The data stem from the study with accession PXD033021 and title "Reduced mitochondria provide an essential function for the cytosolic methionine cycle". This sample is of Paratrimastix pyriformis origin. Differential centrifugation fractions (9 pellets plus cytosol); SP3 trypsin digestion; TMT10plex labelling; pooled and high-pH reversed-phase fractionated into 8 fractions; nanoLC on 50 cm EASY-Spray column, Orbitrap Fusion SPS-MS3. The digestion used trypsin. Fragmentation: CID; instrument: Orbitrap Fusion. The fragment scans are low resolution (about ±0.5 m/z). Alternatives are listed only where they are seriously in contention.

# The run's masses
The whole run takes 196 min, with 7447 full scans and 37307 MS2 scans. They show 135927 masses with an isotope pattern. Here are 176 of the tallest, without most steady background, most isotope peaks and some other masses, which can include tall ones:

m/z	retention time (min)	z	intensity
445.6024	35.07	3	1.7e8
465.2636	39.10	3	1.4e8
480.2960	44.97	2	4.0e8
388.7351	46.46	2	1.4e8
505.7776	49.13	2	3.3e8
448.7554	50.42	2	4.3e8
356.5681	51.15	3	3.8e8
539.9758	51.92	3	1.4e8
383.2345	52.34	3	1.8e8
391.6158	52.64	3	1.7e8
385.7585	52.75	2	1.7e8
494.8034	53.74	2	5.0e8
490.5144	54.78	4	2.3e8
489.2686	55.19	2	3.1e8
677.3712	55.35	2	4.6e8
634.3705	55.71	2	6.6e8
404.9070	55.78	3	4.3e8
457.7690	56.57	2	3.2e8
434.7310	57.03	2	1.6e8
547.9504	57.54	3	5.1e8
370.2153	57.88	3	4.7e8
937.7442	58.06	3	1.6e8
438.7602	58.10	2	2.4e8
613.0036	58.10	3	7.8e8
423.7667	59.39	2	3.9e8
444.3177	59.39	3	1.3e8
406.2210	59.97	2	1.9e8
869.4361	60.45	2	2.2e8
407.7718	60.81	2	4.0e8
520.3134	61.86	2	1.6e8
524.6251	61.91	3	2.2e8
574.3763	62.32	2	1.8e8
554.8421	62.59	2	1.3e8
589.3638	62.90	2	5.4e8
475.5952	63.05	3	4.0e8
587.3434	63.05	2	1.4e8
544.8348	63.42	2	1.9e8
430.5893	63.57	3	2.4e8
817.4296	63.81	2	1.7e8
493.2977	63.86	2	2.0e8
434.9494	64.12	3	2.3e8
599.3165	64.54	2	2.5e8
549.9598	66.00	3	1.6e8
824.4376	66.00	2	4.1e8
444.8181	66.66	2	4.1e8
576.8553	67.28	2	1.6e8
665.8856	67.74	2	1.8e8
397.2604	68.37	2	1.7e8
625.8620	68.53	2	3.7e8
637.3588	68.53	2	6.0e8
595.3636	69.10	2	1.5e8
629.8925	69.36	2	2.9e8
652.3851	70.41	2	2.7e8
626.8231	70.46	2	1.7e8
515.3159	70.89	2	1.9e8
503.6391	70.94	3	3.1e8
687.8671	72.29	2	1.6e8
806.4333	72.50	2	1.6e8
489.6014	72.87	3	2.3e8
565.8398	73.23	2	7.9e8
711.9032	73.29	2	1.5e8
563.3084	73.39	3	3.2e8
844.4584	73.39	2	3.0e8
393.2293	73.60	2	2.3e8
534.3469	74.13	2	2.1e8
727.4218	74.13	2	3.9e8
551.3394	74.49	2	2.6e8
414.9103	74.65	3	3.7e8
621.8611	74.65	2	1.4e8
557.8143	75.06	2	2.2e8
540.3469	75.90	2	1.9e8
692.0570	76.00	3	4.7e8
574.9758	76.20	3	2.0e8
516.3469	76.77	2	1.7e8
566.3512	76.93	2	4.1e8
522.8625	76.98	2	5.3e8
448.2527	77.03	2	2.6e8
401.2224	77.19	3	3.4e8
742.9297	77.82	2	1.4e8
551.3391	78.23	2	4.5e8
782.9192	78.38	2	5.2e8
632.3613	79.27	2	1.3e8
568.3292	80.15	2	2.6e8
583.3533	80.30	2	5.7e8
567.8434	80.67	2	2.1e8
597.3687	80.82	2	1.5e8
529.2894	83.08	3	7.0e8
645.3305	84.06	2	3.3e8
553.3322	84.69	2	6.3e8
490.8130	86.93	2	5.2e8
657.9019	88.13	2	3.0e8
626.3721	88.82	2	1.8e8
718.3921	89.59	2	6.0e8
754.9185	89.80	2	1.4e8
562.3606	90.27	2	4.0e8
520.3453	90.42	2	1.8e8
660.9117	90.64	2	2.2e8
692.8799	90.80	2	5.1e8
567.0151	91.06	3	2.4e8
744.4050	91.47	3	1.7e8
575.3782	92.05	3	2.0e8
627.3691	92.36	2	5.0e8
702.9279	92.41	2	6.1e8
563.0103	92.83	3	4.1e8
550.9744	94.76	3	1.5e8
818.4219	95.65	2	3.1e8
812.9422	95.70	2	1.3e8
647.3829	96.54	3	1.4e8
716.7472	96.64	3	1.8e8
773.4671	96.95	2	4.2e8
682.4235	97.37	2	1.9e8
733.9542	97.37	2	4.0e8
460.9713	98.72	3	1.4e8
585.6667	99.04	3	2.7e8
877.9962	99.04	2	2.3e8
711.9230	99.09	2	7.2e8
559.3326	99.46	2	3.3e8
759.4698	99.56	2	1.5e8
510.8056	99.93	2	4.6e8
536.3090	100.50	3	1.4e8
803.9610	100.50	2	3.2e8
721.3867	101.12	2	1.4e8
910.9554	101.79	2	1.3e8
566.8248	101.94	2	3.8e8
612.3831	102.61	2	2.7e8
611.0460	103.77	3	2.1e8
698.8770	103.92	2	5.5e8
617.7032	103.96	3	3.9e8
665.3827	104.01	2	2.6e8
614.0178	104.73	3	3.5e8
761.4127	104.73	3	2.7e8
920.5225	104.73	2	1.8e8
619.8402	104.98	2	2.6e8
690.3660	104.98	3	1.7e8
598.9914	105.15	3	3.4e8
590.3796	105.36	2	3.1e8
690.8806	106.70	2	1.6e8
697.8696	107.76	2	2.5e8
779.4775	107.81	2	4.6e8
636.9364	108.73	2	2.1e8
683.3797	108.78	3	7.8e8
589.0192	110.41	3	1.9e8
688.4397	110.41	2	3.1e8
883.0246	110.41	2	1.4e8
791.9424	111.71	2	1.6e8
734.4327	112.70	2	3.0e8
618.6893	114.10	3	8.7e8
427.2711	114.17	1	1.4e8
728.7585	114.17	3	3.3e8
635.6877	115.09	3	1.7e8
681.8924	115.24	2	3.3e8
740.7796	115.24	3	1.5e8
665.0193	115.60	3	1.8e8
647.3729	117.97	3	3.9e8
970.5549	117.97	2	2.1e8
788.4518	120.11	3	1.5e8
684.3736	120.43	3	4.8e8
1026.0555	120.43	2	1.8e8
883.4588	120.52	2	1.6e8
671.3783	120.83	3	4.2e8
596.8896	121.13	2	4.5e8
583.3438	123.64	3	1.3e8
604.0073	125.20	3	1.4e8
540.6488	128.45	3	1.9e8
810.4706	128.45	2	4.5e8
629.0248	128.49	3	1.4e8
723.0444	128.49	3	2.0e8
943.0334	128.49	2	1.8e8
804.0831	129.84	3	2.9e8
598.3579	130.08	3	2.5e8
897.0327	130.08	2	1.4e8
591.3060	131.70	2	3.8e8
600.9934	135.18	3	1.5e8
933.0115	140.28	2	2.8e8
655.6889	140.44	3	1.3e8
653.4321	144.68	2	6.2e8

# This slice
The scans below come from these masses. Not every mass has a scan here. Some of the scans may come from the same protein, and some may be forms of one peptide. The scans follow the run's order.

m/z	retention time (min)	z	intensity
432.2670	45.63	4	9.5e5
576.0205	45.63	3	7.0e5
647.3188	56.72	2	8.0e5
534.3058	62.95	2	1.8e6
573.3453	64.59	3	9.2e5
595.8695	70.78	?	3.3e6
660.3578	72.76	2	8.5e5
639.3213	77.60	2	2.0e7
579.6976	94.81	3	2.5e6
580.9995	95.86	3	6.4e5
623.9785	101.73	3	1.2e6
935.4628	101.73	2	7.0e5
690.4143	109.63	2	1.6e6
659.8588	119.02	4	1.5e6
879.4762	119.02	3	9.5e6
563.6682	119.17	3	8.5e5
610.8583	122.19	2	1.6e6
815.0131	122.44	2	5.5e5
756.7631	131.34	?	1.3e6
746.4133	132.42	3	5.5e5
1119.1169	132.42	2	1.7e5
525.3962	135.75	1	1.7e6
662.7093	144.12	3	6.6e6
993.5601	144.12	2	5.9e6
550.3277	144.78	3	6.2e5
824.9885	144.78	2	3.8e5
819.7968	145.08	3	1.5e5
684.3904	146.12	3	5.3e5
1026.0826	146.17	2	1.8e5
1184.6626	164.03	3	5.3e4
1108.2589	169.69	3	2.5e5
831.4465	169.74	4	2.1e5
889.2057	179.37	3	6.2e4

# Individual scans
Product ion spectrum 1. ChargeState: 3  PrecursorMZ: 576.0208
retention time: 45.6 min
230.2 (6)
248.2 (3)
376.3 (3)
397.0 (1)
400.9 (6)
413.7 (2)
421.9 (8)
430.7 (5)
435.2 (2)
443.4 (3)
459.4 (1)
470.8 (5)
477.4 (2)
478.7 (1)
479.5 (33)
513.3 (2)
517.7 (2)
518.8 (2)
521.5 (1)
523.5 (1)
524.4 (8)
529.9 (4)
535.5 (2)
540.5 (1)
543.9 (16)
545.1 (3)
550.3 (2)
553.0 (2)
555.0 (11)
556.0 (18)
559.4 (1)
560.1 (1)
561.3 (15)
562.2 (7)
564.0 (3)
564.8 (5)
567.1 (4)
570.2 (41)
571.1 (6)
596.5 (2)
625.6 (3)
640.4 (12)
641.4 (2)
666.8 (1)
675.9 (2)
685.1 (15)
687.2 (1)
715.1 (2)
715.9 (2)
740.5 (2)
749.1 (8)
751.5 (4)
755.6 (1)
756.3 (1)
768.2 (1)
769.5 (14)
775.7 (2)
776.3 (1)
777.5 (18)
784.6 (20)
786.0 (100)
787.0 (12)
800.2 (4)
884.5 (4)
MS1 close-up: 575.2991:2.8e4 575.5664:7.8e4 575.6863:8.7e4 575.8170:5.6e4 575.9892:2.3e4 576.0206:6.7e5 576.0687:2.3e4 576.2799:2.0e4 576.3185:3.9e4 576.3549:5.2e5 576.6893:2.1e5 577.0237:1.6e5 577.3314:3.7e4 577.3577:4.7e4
Assignment: (+229.16)-K(+229.16)VRDEYTK(+229.16), probability 0.99
Protein: 26S proteasome regulatory subunit S10B B (PAPYR_4116, A0ABQ8UMN2)
Interpreted peaks:
mz,ion
376.3,y1
640.4,y3
769.5,y4
884.5,y5
421.9,b3^2
479.5,b4^2
543.9,b5^2
625.6,b6^2
751.5,y4-H2O
561.3,y7-H2O^2
641.4,y3 iso1

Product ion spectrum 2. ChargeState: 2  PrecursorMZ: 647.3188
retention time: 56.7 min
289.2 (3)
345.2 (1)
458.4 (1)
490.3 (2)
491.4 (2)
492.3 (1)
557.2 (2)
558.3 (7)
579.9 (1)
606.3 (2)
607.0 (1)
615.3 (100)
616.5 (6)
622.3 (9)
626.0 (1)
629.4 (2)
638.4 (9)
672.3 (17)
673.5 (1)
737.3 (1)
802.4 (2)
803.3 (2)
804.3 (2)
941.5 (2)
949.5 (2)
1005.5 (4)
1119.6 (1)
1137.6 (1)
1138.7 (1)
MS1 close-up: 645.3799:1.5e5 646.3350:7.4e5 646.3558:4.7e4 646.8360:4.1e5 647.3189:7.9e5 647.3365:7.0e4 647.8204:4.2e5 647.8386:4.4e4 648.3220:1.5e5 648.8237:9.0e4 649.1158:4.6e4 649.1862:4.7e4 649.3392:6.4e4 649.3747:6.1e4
Assignment: (+229.16)-DLVDM(+15.99)GENR, probability 0.99
Protein: Cobalamin synthesis protein P47K (PAPYR_6463, A0ABQ8UME8)
Interpreted peaks:
mz,ion
289.2,y2
622.3,y5
672.3,b4
1005.5,b7
638.4,prec-H2O^2

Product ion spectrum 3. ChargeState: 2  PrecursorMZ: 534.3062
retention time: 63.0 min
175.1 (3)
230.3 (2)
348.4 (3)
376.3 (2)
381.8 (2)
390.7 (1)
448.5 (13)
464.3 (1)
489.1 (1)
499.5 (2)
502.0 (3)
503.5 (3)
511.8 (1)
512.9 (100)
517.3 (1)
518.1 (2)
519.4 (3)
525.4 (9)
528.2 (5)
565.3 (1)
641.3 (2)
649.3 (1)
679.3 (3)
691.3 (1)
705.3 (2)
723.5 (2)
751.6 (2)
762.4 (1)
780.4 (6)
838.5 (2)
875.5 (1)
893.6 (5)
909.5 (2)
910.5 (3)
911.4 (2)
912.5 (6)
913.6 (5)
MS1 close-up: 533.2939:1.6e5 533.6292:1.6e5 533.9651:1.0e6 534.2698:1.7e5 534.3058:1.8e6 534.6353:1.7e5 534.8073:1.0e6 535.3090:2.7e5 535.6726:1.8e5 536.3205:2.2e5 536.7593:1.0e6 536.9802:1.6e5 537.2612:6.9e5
Assignment: (+229.16)-SFTNTLR, probability 0.90
Protein: Nucleolar MIF4G domain-containing protein 1 (PAPYR_12533, A0ABQ8U1R6)
Interpreted peaks:
mz,ion
175.1,y1
503.5,y4
751.6,y6
679.3,b4
780.4,b5
893.6,b6
525.4,prec-H2O^2

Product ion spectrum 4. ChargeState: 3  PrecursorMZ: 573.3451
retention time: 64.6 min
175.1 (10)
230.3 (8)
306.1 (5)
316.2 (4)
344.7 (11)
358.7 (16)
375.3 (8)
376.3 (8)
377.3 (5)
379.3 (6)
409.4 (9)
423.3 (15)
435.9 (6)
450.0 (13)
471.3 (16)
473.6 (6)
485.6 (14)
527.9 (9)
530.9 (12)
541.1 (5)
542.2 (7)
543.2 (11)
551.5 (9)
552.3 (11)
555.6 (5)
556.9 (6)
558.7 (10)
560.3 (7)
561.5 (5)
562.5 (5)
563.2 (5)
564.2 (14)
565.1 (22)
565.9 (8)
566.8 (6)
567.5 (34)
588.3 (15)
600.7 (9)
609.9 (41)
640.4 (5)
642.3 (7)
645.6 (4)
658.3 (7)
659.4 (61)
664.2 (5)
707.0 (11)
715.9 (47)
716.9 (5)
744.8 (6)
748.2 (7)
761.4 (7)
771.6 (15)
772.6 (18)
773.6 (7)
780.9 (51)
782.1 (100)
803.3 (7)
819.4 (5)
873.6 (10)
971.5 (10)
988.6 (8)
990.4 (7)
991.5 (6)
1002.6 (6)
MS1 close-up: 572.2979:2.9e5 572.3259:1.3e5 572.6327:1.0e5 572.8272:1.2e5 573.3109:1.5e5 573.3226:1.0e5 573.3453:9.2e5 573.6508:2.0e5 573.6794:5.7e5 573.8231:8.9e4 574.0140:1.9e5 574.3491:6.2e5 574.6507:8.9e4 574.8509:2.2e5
Assignment: (+229.16)-K(+229.16)EETNSAVLLR, probability 0.99
Protein: A-factor-processing enzyme (PAPYR_3799, A0ABQ8ULK8)
Interpreted peaks:
mz,ion
175.1,y1
658.3,y6
873.6,y8
1002.6,y9
358.7,b2^2
423.3,b3^2
530.9,b5^2
609.9,b7^2
659.4,b8^2
715.9,b9^2
707.0,b9-H2O^2
772.6,y7 or b10^2
567.5,prec-H2O^3

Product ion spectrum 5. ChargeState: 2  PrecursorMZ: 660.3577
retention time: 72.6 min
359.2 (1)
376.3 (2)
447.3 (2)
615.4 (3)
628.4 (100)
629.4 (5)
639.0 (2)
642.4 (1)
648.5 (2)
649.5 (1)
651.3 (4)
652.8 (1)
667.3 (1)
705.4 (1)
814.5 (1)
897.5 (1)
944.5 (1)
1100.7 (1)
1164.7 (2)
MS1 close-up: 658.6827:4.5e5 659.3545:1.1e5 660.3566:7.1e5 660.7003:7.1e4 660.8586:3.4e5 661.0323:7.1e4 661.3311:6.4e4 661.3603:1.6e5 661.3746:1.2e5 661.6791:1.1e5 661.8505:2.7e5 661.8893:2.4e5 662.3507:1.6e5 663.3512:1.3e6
Assignment: (+229.16)-EM(+15.99)FGYAK(+229.16), probability 0.90
Protein: 26S proteasome regulatory subunit S10B B (PAPYR_4116, A0ABQ8UMN2)
Interpreted peaks:
mz,ion
376.3,y1
447.3,y2
651.3,prec-H2O^2

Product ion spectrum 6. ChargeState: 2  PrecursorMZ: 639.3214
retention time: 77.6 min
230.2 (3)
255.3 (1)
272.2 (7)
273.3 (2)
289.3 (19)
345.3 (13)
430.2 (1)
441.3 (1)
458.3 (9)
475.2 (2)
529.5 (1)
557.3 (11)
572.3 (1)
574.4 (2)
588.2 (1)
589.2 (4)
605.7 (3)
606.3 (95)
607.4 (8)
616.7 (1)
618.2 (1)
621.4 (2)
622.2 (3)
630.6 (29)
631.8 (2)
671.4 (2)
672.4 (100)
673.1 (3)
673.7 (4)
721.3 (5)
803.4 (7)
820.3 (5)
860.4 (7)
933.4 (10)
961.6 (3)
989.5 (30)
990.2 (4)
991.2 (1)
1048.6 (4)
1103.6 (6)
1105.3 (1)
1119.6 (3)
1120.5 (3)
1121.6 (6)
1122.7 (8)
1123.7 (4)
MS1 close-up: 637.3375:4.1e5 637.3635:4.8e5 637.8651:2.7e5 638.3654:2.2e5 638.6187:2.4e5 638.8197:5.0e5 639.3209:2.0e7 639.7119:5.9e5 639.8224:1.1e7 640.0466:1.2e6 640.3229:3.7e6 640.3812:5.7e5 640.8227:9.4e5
Relative to scan 2, the neutral mass is about 15.99 Da lighter. Shared peaks include that scan's b4 and y2. Moved by the same mass: scan 2's b7 to 989.5, y5 to 606.3.
Assignment: (+229.16)-DLVDMGENR, probability 0.99
Protein: Cobalamin synthesis protein P47K (PAPYR_6463, A0ABQ8UME8)
Interpreted peaks:
mz,ion
289.3,y2
606.3,y5
721.3,y6
820.3,y7
933.4,y8
345.3,b1
458.3,b2
557.3,b3
672.4,b4
860.4,b6
989.5,b7
1103.6,b8
272.2,y2-NH3
588.2,y5-H2O
589.2,y5-NH3
961.6,a7
630.6,prec-H2O^2
607.4,y5 iso1

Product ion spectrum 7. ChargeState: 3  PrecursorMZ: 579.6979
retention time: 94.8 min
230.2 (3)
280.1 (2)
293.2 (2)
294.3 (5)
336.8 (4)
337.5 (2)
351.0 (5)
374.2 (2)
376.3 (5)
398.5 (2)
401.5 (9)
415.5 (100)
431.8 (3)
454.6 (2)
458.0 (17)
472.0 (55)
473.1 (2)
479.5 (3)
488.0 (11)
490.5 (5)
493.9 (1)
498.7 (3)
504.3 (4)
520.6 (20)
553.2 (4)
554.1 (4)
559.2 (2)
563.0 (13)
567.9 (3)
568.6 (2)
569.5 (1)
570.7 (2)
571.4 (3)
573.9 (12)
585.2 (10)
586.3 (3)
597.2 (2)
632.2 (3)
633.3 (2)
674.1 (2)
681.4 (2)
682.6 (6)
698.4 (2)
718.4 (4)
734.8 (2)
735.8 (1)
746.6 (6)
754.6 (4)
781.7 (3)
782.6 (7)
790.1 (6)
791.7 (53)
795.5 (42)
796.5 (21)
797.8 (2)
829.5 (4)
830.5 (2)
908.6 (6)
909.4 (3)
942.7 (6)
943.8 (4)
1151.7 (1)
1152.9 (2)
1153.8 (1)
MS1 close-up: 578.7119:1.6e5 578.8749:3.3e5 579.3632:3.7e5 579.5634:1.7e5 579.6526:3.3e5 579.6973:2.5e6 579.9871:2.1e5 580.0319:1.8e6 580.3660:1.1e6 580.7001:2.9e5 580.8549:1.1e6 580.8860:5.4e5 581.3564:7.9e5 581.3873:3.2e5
Assignment: (+229.16)-K(+229.16)IEIPLPNAGAR, probability 0.99
Protein: 26S proteasome regulatory subunit S10B B (PAPYR_4116, A0ABQ8UMN2)
Interpreted peaks:
mz,ion
374.2,y4
585.2,y6
293.2,y6^2
698.4,y7
795.5,y8
908.6,y9
294.3,b1^2
351.0,b2^2
829.5,b3
415.5,b3^2
942.7,b4
472.0,b4^2
520.6,b5^2
746.6,b10^2
681.4,y7-NH3
573.9,prec-H2O^3
586.3,y6 iso1
796.5,y8 iso1
830.5,b3 iso1
909.4,y9 iso1
943.8,b4 iso1

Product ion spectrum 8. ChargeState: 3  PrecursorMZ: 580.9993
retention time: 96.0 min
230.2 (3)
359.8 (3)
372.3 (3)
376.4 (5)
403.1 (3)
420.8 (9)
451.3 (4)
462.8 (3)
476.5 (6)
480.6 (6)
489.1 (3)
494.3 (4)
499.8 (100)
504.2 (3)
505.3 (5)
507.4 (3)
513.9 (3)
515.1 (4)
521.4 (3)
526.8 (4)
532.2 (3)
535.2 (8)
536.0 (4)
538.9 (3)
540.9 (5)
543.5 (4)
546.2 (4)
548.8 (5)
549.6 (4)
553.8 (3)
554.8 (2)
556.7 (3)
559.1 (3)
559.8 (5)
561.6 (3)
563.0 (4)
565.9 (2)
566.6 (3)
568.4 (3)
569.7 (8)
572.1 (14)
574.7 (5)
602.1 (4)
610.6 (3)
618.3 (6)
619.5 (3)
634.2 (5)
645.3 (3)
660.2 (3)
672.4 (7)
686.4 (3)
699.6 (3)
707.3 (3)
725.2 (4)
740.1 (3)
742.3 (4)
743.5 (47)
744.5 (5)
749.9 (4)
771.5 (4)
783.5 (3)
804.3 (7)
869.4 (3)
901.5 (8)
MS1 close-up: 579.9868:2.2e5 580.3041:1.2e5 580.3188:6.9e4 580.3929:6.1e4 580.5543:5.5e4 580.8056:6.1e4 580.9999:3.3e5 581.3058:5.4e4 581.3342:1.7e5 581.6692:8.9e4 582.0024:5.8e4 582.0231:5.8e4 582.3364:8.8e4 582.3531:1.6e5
Assignment: (+229.16)-EALEAPPPPAGPLPR, probability 0.90
Protein: A-factor-processing enzyme (PAPYR_3799, A0ABQ8ULK8)
Interpreted peaks:
mz,ion
901.5,y9
499.8,y10^2
535.2,y11^2
543.5,b3
672.4,b4
743.5,b5
420.8,b6^2
744.5,b5 iso1

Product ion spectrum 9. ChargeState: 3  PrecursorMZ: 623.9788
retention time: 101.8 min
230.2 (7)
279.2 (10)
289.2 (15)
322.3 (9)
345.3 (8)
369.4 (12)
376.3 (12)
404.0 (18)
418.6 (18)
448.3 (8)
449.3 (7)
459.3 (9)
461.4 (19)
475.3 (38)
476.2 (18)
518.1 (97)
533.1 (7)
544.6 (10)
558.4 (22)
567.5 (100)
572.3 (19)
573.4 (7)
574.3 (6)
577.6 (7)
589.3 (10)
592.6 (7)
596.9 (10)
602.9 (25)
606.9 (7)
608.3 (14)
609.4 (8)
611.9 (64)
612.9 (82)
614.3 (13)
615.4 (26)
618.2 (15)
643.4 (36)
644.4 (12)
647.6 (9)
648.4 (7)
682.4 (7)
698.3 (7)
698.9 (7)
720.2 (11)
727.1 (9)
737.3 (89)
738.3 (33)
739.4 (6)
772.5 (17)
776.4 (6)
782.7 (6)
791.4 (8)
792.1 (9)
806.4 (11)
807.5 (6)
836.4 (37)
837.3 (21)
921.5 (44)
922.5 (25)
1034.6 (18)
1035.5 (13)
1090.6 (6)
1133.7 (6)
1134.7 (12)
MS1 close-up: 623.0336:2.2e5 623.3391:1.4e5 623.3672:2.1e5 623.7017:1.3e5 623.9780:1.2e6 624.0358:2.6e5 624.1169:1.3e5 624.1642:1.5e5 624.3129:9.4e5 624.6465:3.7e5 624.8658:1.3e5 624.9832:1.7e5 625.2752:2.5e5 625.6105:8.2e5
Assignment: (+229.16)-TQIAYDLVDM(+15.99)GENR, probability 0.99
Protein: Cobalamin synthesis protein P47K (PAPYR_6463, A0ABQ8UME8)
Interpreted peaks:
mz,ion
289.2,y2
475.3,y4
737.3,y6
369.4,y6^2
836.4,y7
418.6,y7^2
614.3,y10^2
459.3,b2
230.2,b2^2
572.3,b3
643.4,b4
806.4,b5
921.5,b6
1034.6,b7
518.1,b7^2
1133.7,b8
567.5,b8^2
727.1,b11^2
791.4,b12^2
720.2,y6-NH3
558.4,b8-H2O^2
615.4,a4
618.2,prec-H2O^3
573.4,b3 iso1
644.4,b4 iso1
738.3,y6 iso1
807.5,b5 iso1
837.3,y7 iso1
922.5,b6 iso1
1035.5,b7 iso1

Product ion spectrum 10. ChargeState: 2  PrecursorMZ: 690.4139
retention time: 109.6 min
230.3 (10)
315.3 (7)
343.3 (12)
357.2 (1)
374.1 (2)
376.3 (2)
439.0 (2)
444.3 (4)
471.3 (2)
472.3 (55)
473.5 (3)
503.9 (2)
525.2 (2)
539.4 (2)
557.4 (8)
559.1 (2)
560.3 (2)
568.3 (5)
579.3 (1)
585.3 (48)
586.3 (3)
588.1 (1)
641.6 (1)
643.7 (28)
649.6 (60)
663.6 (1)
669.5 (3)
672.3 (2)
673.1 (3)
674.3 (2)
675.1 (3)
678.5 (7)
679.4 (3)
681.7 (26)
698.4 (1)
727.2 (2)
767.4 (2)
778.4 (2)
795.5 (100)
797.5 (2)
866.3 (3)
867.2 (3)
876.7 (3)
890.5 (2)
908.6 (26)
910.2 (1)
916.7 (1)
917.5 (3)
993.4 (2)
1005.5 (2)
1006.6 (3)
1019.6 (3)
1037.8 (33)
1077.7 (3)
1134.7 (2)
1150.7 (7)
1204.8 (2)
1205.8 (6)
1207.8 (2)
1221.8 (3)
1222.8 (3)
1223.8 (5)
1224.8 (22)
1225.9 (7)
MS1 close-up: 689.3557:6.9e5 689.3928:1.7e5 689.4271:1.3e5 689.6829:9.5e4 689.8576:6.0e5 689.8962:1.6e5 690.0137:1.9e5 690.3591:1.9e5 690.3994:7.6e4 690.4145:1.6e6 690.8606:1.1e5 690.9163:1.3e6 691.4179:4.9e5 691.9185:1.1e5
Relative to scan 7, the neutral mass is about 357.26 Da lighter. Shared peaks include that scan's y6, y8 and y9. Moved by the same mass: scan 7's b3 to 472.3 (b2 here).
Assignment: (+229.16)-IEIPLPNAGAR, probability 0.99
Protein: 26S proteasome regulatory subunit S10B B (PAPYR_4116, A0ABQ8UMN2)
Interpreted peaks:
mz,ion
585.3,y6
795.5,y8
908.6,y9
1037.8,y10
343.3,b1
472.3,b2
1006.6,b7
1077.7,b8
1205.8,b10
471.3,y5-NH3
568.3,y6-NH3
778.4,y8-NH3
1019.6,y10-H2O
315.3,a1
444.3,a2
557.4,a3
767.4,a5
681.7,prec-H2O^2
586.3,y6 iso1

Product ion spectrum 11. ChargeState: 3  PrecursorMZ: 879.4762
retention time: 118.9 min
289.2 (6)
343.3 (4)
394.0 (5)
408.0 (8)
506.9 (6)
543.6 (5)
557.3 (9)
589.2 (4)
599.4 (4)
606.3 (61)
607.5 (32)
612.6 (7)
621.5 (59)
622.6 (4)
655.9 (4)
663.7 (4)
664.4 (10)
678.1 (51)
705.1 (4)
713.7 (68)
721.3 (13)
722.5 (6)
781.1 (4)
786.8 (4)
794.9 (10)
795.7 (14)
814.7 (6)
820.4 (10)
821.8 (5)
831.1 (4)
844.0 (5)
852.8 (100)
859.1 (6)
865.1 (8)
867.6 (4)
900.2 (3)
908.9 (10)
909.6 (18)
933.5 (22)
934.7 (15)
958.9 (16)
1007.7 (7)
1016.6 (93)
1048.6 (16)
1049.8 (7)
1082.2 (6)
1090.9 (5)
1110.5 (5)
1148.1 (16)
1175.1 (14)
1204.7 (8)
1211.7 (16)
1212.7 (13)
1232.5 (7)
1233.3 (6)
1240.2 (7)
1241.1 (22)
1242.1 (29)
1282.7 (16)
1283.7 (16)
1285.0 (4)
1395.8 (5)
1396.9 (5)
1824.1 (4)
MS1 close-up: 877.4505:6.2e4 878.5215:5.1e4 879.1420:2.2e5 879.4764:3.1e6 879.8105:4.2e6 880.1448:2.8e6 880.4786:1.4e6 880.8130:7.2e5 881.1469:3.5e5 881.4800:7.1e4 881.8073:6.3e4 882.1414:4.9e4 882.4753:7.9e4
Relative to scan 6, the neutral mass is about 1358.78 Da heavier. The peaks in common include that scan's y2, y5, y6, y7 and y8.
Assignment: (+229.16)-INK(+229.16)PTTQIAYDLVDMGENR, probability 0.99
Protein: Cobalamin synthesis protein P47K (PAPYR_6463, A0ABQ8UME8)
Interpreted peaks:
mz,ion
289.2,y2
606.3,y5
721.3,y6
820.4,y7
933.5,y8
1048.6,y9
1211.7,y10
1282.7,y11
1395.8,y12
1090.9,y17^2
343.3,b1
814.7,b3
408.0,b3^2
506.9,b5^2
557.3,b6^2
621.5,b7^2
678.1,b8^2
713.7,b9^2
794.9,b10^2
852.8,b11^2
908.9,b12^2
958.9,b13^2
1016.6,b14^2
1110.5,b16^2
1175.1,b17^2
589.2,y5-NH3
900.2,b12-H2O^2
1049.8,y9 iso1
1212.7,y10 iso1
1283.7,y11 iso1
1396.9,y12 iso1

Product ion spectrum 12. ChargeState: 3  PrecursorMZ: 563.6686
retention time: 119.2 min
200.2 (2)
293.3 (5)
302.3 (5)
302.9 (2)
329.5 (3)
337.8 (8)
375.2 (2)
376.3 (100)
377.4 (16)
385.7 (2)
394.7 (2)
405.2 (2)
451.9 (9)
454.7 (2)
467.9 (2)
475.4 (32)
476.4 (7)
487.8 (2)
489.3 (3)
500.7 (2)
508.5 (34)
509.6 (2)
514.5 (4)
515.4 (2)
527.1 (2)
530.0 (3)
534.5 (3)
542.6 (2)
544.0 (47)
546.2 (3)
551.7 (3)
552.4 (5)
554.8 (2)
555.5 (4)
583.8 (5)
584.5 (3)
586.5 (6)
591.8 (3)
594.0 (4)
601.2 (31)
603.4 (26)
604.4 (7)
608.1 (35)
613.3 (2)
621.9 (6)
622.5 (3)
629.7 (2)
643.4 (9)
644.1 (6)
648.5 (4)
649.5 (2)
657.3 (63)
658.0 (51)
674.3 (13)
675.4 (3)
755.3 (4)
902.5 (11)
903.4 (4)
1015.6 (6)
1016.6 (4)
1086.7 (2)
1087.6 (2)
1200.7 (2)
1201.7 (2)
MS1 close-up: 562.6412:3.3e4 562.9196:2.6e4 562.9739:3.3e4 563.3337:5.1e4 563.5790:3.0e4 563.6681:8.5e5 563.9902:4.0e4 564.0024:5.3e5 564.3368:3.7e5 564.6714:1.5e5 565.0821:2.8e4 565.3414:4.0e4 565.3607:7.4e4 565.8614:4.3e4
Assignment: LRDDIAAFIAQVK(+229.16), probability 0.99
Protein: Cobalamin synthesis protein P47K (PAPYR_6463, A0ABQ8UME8)
Interpreted peaks:
mz,ion
376.3,y1
475.4,y2
603.4,y3
302.3,y3^2
674.3,y4
337.8,y4^2
467.9,y6^2
613.3,b5
755.3,b7
902.5,b8
451.9,b8^2
1015.6,b9
508.5,b9^2
1086.7,b10
544.0,b10^2
608.1,b11^2
657.3,b12^2
377.4,y1 iso1
476.4,y2 iso1
604.4,y3 iso1
675.4,y4 iso1
903.4,b8 iso1
1016.6,b9 iso1
1087.6,b10 iso1

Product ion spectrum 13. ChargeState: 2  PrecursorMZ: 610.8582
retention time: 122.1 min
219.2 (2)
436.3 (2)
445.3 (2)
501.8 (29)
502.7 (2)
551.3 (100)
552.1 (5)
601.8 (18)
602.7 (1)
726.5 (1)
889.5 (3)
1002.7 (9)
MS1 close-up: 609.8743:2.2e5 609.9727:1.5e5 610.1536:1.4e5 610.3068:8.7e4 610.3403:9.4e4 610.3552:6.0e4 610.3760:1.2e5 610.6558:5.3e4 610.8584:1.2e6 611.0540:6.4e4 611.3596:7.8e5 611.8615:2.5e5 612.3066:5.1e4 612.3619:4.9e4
Assignment: unidentified

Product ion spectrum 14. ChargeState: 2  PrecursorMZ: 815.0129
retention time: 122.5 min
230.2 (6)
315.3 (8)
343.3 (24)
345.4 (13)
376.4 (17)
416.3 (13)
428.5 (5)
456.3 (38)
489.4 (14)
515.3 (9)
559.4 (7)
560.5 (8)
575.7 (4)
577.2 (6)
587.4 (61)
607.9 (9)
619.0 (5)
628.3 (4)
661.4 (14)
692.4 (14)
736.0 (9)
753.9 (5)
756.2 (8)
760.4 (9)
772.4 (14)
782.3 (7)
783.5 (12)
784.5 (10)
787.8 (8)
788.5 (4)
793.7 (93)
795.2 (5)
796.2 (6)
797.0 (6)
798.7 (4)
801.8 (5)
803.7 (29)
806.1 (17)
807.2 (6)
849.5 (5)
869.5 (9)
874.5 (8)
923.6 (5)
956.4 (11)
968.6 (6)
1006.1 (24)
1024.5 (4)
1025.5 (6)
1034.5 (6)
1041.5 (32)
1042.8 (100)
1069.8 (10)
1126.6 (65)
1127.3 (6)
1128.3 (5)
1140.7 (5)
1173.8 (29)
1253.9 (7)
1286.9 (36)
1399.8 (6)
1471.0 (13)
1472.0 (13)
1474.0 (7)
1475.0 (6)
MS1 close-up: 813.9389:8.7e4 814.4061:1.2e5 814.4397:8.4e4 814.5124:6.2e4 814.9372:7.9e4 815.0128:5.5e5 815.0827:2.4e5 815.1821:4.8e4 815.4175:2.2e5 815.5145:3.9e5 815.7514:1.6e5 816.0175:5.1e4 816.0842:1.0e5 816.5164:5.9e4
Assignment: (+229.16)-IIMPANVTALK(+229.16), probability 0.99
Protein: Uncharacterized protein (PAPYR_4142, A0ABQ8UKK9)
Interpreted peaks:
mz,ion
376.4,y1
489.4,y2
560.5,y3
661.4,y4
760.4,y5
874.5,y6
1042.8,y8
1173.8,y9
1286.9,y10
343.3,b1
456.3,b2
587.4,b3
869.5,b6
968.6,b7
1069.8,b8
1140.7,b9
1253.9,b10
1025.5,y8-NH3
315.3,a1
428.5,a2
559.4,a3
806.1,prec-H2O^2

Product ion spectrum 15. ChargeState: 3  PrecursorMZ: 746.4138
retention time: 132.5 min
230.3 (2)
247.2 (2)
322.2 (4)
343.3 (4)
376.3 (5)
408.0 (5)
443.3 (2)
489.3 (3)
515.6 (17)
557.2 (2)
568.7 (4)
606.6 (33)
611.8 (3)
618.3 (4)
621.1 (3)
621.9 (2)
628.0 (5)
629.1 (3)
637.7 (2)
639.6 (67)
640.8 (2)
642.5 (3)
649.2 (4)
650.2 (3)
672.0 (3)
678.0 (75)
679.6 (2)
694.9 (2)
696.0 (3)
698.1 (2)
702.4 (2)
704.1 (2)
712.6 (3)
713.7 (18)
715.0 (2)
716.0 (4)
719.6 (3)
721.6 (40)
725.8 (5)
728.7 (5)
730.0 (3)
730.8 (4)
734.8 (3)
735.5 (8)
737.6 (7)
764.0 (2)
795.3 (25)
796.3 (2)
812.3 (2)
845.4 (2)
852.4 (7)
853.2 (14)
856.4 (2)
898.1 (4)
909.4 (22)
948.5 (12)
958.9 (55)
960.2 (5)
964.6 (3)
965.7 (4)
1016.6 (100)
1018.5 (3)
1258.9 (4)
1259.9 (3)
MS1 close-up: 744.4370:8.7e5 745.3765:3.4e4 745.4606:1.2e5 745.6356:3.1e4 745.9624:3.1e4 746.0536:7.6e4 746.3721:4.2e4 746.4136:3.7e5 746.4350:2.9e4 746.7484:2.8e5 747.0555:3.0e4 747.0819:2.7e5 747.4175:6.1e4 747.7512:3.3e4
Compared with scan 11, this peptide measures about 399.19 Da lighter. The peaks in common include scan 11's b1, b8^2, b9^2, b10^2, b12^2 and b13^2. Shifted by that mass: that scan's y6 to 322.2 (y3 here), y9 to 649.2 (y6 here), y10 to 812.3 (y7 here).
Assignment: (+229.16)-INK(+229.16)PTTQIAYDLVDMG, probability 0.99
Protein: Cobalamin synthesis protein P47K (PAPYR_6463, A0ABQ8UME8)
Interpreted peaks:
mz,ion
322.2,y3
649.2,y6
812.3,y7
948.5,y15^2
343.3,b1
678.0,b8^2
713.7,b9^2
795.3,b10^2
909.4,b12^2
958.9,b13^2

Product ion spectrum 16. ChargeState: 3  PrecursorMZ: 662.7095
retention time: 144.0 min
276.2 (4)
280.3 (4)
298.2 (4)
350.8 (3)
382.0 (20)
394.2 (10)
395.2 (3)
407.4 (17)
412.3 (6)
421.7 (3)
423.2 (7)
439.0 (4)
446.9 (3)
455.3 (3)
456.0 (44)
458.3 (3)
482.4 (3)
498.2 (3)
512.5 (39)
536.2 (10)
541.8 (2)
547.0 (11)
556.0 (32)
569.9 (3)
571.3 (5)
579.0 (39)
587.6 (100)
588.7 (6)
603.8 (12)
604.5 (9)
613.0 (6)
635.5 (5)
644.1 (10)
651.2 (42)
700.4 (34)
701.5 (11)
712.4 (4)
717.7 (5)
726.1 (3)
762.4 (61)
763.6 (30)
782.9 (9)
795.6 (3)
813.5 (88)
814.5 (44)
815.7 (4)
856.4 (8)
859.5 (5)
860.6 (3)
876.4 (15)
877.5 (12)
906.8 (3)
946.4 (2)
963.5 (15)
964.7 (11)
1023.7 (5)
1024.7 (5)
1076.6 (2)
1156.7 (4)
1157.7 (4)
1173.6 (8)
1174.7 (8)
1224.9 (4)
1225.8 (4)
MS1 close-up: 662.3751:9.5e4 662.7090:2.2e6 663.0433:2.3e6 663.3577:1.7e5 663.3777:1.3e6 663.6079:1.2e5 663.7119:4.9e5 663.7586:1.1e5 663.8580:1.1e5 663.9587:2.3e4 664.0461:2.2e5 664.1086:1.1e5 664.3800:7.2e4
Assignment: (+229.16)-EVIELPLSNPELFTR, probability 0.99
Protein: 26S proteasome regulatory subunit S10B B (PAPYR_4116, A0ABQ8UMN2)
Interpreted peaks:
mz,ion
276.2,y2
423.2,y3
536.2,y4
762.4,y6
382.0,y6^2
876.4,y7
963.5,y8
482.4,y8^2
1076.6,y9
1173.6,y10
587.6,y10^2
644.1,y11^2
458.3,b2
571.3,b3
700.4,b4
813.5,b5
407.4,b5^2
456.0,b6^2
1023.7,b7
512.5,b7^2
556.0,b8^2
613.0,b9^2
782.9,b12^2
946.4,y8-NH3
795.6,b5-H2O
547.0,b8-H2O^2
603.8,b9-H2O^2
701.5,b4 iso1
763.6,y6 iso1

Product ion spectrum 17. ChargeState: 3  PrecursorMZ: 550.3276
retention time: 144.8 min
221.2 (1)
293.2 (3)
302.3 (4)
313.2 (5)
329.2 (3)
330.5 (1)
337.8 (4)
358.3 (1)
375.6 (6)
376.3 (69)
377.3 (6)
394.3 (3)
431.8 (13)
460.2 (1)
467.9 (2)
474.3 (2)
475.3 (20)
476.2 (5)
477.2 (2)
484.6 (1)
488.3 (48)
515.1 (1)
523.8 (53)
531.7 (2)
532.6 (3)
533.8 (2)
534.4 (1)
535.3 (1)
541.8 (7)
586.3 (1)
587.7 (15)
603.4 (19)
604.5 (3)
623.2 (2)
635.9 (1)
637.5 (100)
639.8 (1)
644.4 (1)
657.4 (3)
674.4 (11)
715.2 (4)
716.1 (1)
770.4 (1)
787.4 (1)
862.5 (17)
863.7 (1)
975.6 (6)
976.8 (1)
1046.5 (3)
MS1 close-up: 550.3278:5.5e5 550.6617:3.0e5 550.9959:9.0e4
Against scan 12, this peptide measures about 40.02 Da lighter. Shared peaks include that scan's y1, y2, y3, y3^2, y4, y4^2 and y6^2. Shifted by that mass, divided by the ion's charge: that scan's b7 to 715.2 (b5 here), b8 to 862.5 (b6 here), b8^2 to 431.8 (b6^2 here), b9 to 975.6 (b7 here), b9^2 to 488.3 (b7^2 here).
Assignment: (+229.16)-DDIAAFIAQVK(+229.16), probability 0.99
Protein: Cobalamin synthesis protein P47K (PAPYR_6463, A0ABQ8UME8)
Interpreted peaks:
mz,ion
376.3,y1
475.3,y2
603.4,y3
302.3,y3^2
674.4,y4
337.8,y4^2
394.3,y5^2
467.9,y6^2
715.2,b5
862.5,b6
431.8,b6^2
975.6,b7
488.3,b7^2
1046.5,b8
523.8,b8^2
587.7,b9^2
637.5,b10^2
657.4,y4-NH3
377.3,y1 iso1
476.2,y2 iso1
604.5,y3 iso1
716.1,b5 iso1
863.7,b6 iso1

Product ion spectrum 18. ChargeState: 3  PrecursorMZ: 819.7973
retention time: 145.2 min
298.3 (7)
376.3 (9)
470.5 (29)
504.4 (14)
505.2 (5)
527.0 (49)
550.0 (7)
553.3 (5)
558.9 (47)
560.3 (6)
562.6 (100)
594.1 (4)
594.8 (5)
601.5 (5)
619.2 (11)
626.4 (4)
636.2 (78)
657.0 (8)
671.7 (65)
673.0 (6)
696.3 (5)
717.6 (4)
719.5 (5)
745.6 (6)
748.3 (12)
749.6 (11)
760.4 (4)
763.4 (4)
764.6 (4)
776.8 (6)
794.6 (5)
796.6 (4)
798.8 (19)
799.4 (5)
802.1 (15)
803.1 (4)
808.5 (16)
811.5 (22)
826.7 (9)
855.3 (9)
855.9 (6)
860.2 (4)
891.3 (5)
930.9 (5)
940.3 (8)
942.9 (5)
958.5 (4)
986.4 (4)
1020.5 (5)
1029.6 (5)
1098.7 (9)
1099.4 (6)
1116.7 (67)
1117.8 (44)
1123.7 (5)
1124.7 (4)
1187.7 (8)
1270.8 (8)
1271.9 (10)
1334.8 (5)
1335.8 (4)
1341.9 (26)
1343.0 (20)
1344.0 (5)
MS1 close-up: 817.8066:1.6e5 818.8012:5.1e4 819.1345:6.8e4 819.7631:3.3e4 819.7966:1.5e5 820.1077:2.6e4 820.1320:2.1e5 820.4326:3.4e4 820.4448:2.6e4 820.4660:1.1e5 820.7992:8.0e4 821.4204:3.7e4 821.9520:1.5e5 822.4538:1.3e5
Assignment: (+229.16)-AGLGQVAILAFAPEAAEDQK(+229.16), probability 0.90
Protein: Nucleolar MIF4G domain-containing protein 1 (PAPYR_12533, A0ABQ8U1R6)
Interpreted peaks:
mz,ion
376.3,y1
504.4,y2
619.2,y3
748.3,y4
1116.7,y8
558.9,y8^2
1187.7,y9
1334.8,y10
826.7,b7
470.5,b8^2
527.0,b9^2
1123.7,b10
562.6,b10^2
1270.8,b11
636.2,b11^2
1341.9,b12
671.7,b12^2
855.3,b16^2
601.5,y3-H2O
1098.7,y8-H2O
808.5,b7-H2O
505.2,y2 iso1
1117.8,y8 iso1
1124.7,b10 iso1
1335.8,y10 iso1
1343.0,b12 iso1

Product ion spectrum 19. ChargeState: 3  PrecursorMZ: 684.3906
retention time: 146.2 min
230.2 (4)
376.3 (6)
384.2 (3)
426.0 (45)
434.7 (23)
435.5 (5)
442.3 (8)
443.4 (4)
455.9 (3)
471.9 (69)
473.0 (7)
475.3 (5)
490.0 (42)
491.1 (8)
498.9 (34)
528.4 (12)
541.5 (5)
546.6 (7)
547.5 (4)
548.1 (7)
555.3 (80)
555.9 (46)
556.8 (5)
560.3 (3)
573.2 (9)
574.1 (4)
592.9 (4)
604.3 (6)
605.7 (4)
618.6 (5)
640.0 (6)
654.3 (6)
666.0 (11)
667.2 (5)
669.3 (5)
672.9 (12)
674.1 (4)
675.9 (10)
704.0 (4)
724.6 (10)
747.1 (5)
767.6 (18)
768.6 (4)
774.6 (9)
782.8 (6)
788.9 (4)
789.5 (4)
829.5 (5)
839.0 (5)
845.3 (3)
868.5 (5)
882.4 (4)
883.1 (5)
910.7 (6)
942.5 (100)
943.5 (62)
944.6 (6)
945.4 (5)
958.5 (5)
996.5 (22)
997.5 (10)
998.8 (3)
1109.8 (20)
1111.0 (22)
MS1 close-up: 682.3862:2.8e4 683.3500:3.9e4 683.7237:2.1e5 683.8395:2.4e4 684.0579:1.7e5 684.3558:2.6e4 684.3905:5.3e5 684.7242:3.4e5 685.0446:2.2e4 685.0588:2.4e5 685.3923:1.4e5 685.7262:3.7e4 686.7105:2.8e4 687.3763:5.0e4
Assignment: (+229.16)-LVPDLTQIPASNPLMGR, probability 0.99
Protein: Flavin reductase like domain-containing protein (PAPYR_941, A0ABQ8UT73)
Interpreted peaks:
mz,ion
573.2,y5
774.6,y7
942.5,y9
471.9,y9^2
528.4,y10^2
442.3,b2
654.3,b4
767.6,b5
868.5,b6
434.7,b6^2
996.5,b7
498.9,b7^2
1109.8,b8
669.3,y6-H2O
555.3,b8^2 or y5-H2O
574.1,y5 iso1
768.6,b5 iso1
943.5,y9 iso1
997.5,b7 iso1

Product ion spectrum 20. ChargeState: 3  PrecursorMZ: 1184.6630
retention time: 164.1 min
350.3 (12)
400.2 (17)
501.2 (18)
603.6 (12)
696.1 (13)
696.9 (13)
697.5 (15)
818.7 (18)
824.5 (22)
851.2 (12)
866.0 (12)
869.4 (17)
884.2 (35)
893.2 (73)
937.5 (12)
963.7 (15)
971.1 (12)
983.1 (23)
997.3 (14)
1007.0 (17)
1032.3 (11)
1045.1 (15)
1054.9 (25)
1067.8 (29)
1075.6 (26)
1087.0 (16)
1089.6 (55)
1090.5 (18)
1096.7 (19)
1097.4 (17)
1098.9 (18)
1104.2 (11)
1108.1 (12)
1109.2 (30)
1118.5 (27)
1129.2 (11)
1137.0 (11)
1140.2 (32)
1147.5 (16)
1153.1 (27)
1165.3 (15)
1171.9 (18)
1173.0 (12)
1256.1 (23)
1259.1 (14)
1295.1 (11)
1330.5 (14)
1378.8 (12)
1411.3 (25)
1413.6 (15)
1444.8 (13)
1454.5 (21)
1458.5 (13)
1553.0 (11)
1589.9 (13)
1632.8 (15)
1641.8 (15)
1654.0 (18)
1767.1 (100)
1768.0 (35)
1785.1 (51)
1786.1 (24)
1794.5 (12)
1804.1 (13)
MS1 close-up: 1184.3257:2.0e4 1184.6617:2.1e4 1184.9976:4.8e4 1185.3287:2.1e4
Assignment: (+229.16)-SLESPSPVASATSPLLPPPATLSALLQPAQPQR isolated at M+1, probability 0.90
Protein: Phosphatase family protein (PAPYR_1434, A0ABQ8UZL3)
Interpreted peaks:
mz,ion
824.5,y7
937.5,y8
1785.1,y17
893.2,y17^2
1054.9,y20^2
1654.0,b15
1767.1,b16
884.2,b16^2
997.3,y19-H2O^2
1768.0,b16 iso1
1786.1,y17 iso1

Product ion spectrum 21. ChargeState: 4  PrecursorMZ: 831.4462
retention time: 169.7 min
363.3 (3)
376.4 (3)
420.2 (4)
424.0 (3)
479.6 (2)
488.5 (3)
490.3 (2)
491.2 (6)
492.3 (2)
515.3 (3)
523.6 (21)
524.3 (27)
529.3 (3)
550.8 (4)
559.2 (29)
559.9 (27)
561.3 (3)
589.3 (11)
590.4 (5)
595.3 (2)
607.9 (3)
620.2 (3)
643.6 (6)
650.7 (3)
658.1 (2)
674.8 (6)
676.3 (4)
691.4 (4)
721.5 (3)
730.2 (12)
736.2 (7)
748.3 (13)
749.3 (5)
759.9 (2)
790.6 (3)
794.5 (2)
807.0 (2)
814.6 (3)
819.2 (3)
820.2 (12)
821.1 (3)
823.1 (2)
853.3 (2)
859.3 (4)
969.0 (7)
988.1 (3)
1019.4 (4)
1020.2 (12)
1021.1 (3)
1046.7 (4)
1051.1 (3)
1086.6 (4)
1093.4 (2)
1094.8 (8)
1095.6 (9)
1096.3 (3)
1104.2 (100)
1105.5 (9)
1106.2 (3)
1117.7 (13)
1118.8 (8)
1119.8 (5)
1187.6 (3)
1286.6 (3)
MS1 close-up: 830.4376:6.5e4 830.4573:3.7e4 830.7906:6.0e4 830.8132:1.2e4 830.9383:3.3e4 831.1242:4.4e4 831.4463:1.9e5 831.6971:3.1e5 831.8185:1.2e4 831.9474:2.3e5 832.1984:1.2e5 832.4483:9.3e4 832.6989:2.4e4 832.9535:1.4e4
Assignment: (+229.16)-FLVSGGGQAAPAPVNENPLAALLSAGAEAGTSR, probability 0.90
Protein: Nucleolar MIF4G domain-containing protein 1 (PAPYR_12533, A0ABQ8U1R6)
Interpreted peaks:
mz,ion
420.2,y4
491.2,y5
620.2,y6
691.4,y7
748.3,y8
1019.4,y11
490.3,b2
589.3,b3
676.3,b4
790.6,b6
1117.7,b10
559.2,b10^2
561.3,a3
492.3,y5 iso1
590.4,b3 iso1
749.3,y8 iso1
1118.8,b10 iso1

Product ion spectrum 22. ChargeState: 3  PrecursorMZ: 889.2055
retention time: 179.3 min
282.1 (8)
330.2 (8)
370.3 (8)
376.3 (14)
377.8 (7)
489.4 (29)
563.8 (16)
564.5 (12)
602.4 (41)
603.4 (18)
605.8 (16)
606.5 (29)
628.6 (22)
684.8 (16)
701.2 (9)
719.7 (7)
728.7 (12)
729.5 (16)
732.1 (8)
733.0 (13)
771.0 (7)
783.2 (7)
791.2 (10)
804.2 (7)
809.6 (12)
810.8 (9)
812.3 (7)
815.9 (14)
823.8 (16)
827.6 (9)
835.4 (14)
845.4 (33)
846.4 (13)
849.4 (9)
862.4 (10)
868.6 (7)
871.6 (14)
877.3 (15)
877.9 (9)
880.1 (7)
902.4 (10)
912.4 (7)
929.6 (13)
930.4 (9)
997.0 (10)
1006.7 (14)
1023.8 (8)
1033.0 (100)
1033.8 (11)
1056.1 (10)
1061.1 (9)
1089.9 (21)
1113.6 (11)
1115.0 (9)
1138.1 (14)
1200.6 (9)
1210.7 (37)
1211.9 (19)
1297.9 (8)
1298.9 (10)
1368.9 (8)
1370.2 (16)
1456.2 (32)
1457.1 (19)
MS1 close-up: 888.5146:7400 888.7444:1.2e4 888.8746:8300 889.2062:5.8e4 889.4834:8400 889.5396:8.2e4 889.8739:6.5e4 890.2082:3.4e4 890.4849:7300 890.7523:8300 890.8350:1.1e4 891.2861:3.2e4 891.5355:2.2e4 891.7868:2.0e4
Assignment: (+229.16)-ELLM(+15.99)LPIAELSPALNNVILK(+229.16), probability 0.99
Protein: Nucleolar MIF4G domain-containing protein 1 (PAPYR_12533, A0ABQ8U1R6)
Interpreted peaks:
mz,ion
376.3,y1
489.4,y2
602.4,y3
929.6,y6
1113.6,y8
1210.7,y9
1297.9,y10
862.4,y14^2
845.4,b5
1368.9,b10
684.8,b10^2
728.7,b11^2
1033.0,b17^2
912.4,y6-NH3
827.6,b5-H2O
719.7,b11-H2O^2
1023.8,b17-H2O^2
603.4,y3 iso1
846.4,b5 iso1
1211.9,y9 iso1

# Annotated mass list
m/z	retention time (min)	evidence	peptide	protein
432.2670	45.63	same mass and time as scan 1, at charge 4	(+229.16)-K(+229.16)VRDEYTK(+229.16)	26S proteasome regulatory subunit S10B B (A0ABQ8UMN2)
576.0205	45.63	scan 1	(+229.16)-K(+229.16)VRDEYTK(+229.16)	26S proteasome regulatory subunit S10B B (A0ABQ8UMN2)
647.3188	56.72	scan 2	(+229.16)-DLVDM(+15.99)GENR	Cobalamin synthesis protein P47K (A0ABQ8UME8)
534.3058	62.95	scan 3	(+229.16)-SFTNTLR	Nucleolar MIF4G domain-containing protein 1 (A0ABQ8U1R6)
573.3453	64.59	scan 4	(+229.16)-K(+229.16)EETNSAVLLR	A-factor-processing enzyme (A0ABQ8ULK8)
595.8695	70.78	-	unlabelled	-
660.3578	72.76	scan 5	(+229.16)-EM(+15.99)FGYAK(+229.16)	26S proteasome regulatory subunit S10B B (A0ABQ8UMN2)
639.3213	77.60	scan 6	(+229.16)-DLVDMGENR	Cobalamin synthesis protein P47K (A0ABQ8UME8)
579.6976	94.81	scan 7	(+229.16)-K(+229.16)IEIPLPNAGAR	26S proteasome regulatory subunit S10B B (A0ABQ8UMN2)
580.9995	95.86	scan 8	(+229.16)-EALEAPPPPAGPLPR	A-factor-processing enzyme (A0ABQ8ULK8)
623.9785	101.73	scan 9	(+229.16)-TQIAYDLVDM(+15.99)GENR	Cobalamin synthesis protein P47K (A0ABQ8UME8)
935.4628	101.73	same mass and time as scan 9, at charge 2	(+229.16)-TQIAYDLVDM(+15.99)GENR	Cobalamin synthesis protein P47K (A0ABQ8UME8)
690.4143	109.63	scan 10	(+229.16)-IEIPLPNAGAR	26S proteasome regulatory subunit S10B B (A0ABQ8UMN2)
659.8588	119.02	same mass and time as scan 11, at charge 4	(+229.16)-INK(+229.16)PTTQIAYDLVDMGENR	Cobalamin synthesis protein P47K (A0ABQ8UME8)
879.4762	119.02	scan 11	(+229.16)-INK(+229.16)PTTQIAYDLVDMGENR	Cobalamin synthesis protein P47K (A0ABQ8UME8)
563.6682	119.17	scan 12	LRDDIAAFIAQVK(+229.16)	Cobalamin synthesis protein P47K (A0ABQ8UME8)
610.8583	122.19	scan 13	unlabelled	-
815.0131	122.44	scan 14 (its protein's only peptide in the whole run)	(+229.16)-IIMPANVTALK(+229.16)	Uncharacterized protein (A0ABQ8UKK9) (rests on one peptide)
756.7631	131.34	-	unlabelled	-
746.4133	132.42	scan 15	(+229.16)-INK(+229.16)PTTQIAYDLVDMG	Cobalamin synthesis protein P47K (A0ABQ8UME8)
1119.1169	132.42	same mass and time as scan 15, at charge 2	(+229.16)-INK(+229.16)PTTQIAYDLVDMG	Cobalamin synthesis protein P47K (A0ABQ8UME8)
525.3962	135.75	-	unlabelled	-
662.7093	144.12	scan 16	(+229.16)-EVIELPLSNPELFTR	26S proteasome regulatory subunit S10B B (A0ABQ8UMN2)
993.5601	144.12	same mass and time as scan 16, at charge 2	(+229.16)-EVIELPLSNPELFTR	26S proteasome regulatory subunit S10B B (A0ABQ8UMN2)
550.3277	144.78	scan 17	(+229.16)-DDIAAFIAQVK(+229.16)	Cobalamin synthesis protein P47K (A0ABQ8UME8)
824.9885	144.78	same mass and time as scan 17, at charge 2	(+229.16)-DDIAAFIAQVK(+229.16)	Cobalamin synthesis protein P47K (A0ABQ8UME8)
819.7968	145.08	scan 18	(+229.16)-AGLGQVAILAFAPEAAEDQK(+229.16)	Nucleolar MIF4G domain-containing protein 1 (A0ABQ8U1R6)
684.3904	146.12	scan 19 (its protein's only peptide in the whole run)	(+229.16)-LVPDLTQIPASNPLMGR	Flavin reductase like domain-containing protein (A0ABQ8UT73) (rests on one peptide)
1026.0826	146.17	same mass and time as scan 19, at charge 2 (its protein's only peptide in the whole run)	(+229.16)-LVPDLTQIPASNPLMGR	Flavin reductase like domain-containing protein (A0ABQ8UT73) (rests on one peptide)
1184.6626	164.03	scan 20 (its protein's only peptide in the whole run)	(+229.16)-SLESPSPVASATSPLLPPPATLSALLQPAQPQR isolated at M+1	Phosphatase family protein (A0ABQ8UZL3) (rests on one peptide)
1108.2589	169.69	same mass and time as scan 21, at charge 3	(+229.16)-FLVSGGGQAAPAPVNENPLAALLSAGAEAGTSR	Nucleolar MIF4G domain-containing protein 1 (A0ABQ8U1R6)
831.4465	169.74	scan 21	(+229.16)-FLVSGGGQAAPAPVNENPLAALLSAGAEAGTSR	Nucleolar MIF4G domain-containing protein 1 (A0ABQ8U1R6)
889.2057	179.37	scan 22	(+229.16)-ELLM(+15.99)LPIAELSPALNNVILK(+229.16)	Nucleolar MIF4G domain-containing protein 1 (A0ABQ8U1R6)

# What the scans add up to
- Scans 1, 5, 7, 10 and 16: 5 peptides of 26S proteasome regulatory subunit S10B B (PAPYR_4116, A0ABQ8UMN2). These scans cover residues 7-14, 147-161, 217-223 and 298-309 of its 389 residues.
- Scans 2, 6, 9, 11, 12, 15 and 17: 6 peptides of Cobalamin synthesis protein P47K (PAPYR_6463, A0ABQ8UME8). These scans cover residues 971-1002 of its 1007 residues.
- Scans 3, 18, 21 and 22: 4 peptides of Nucleolar MIF4G domain-containing protein 1 (PAPYR_12533, A0ABQ8U1R6). These scans cover residues 102-121, 168-200, 277-296 and 576-582 of its 853 residues.
- Scans 4 and 8: 2 peptides of A-factor-processing enzyme (PAPYR_3799, A0ABQ8ULK8). These scans cover residues 695-709 and 1114-1124 of its 1407 residues.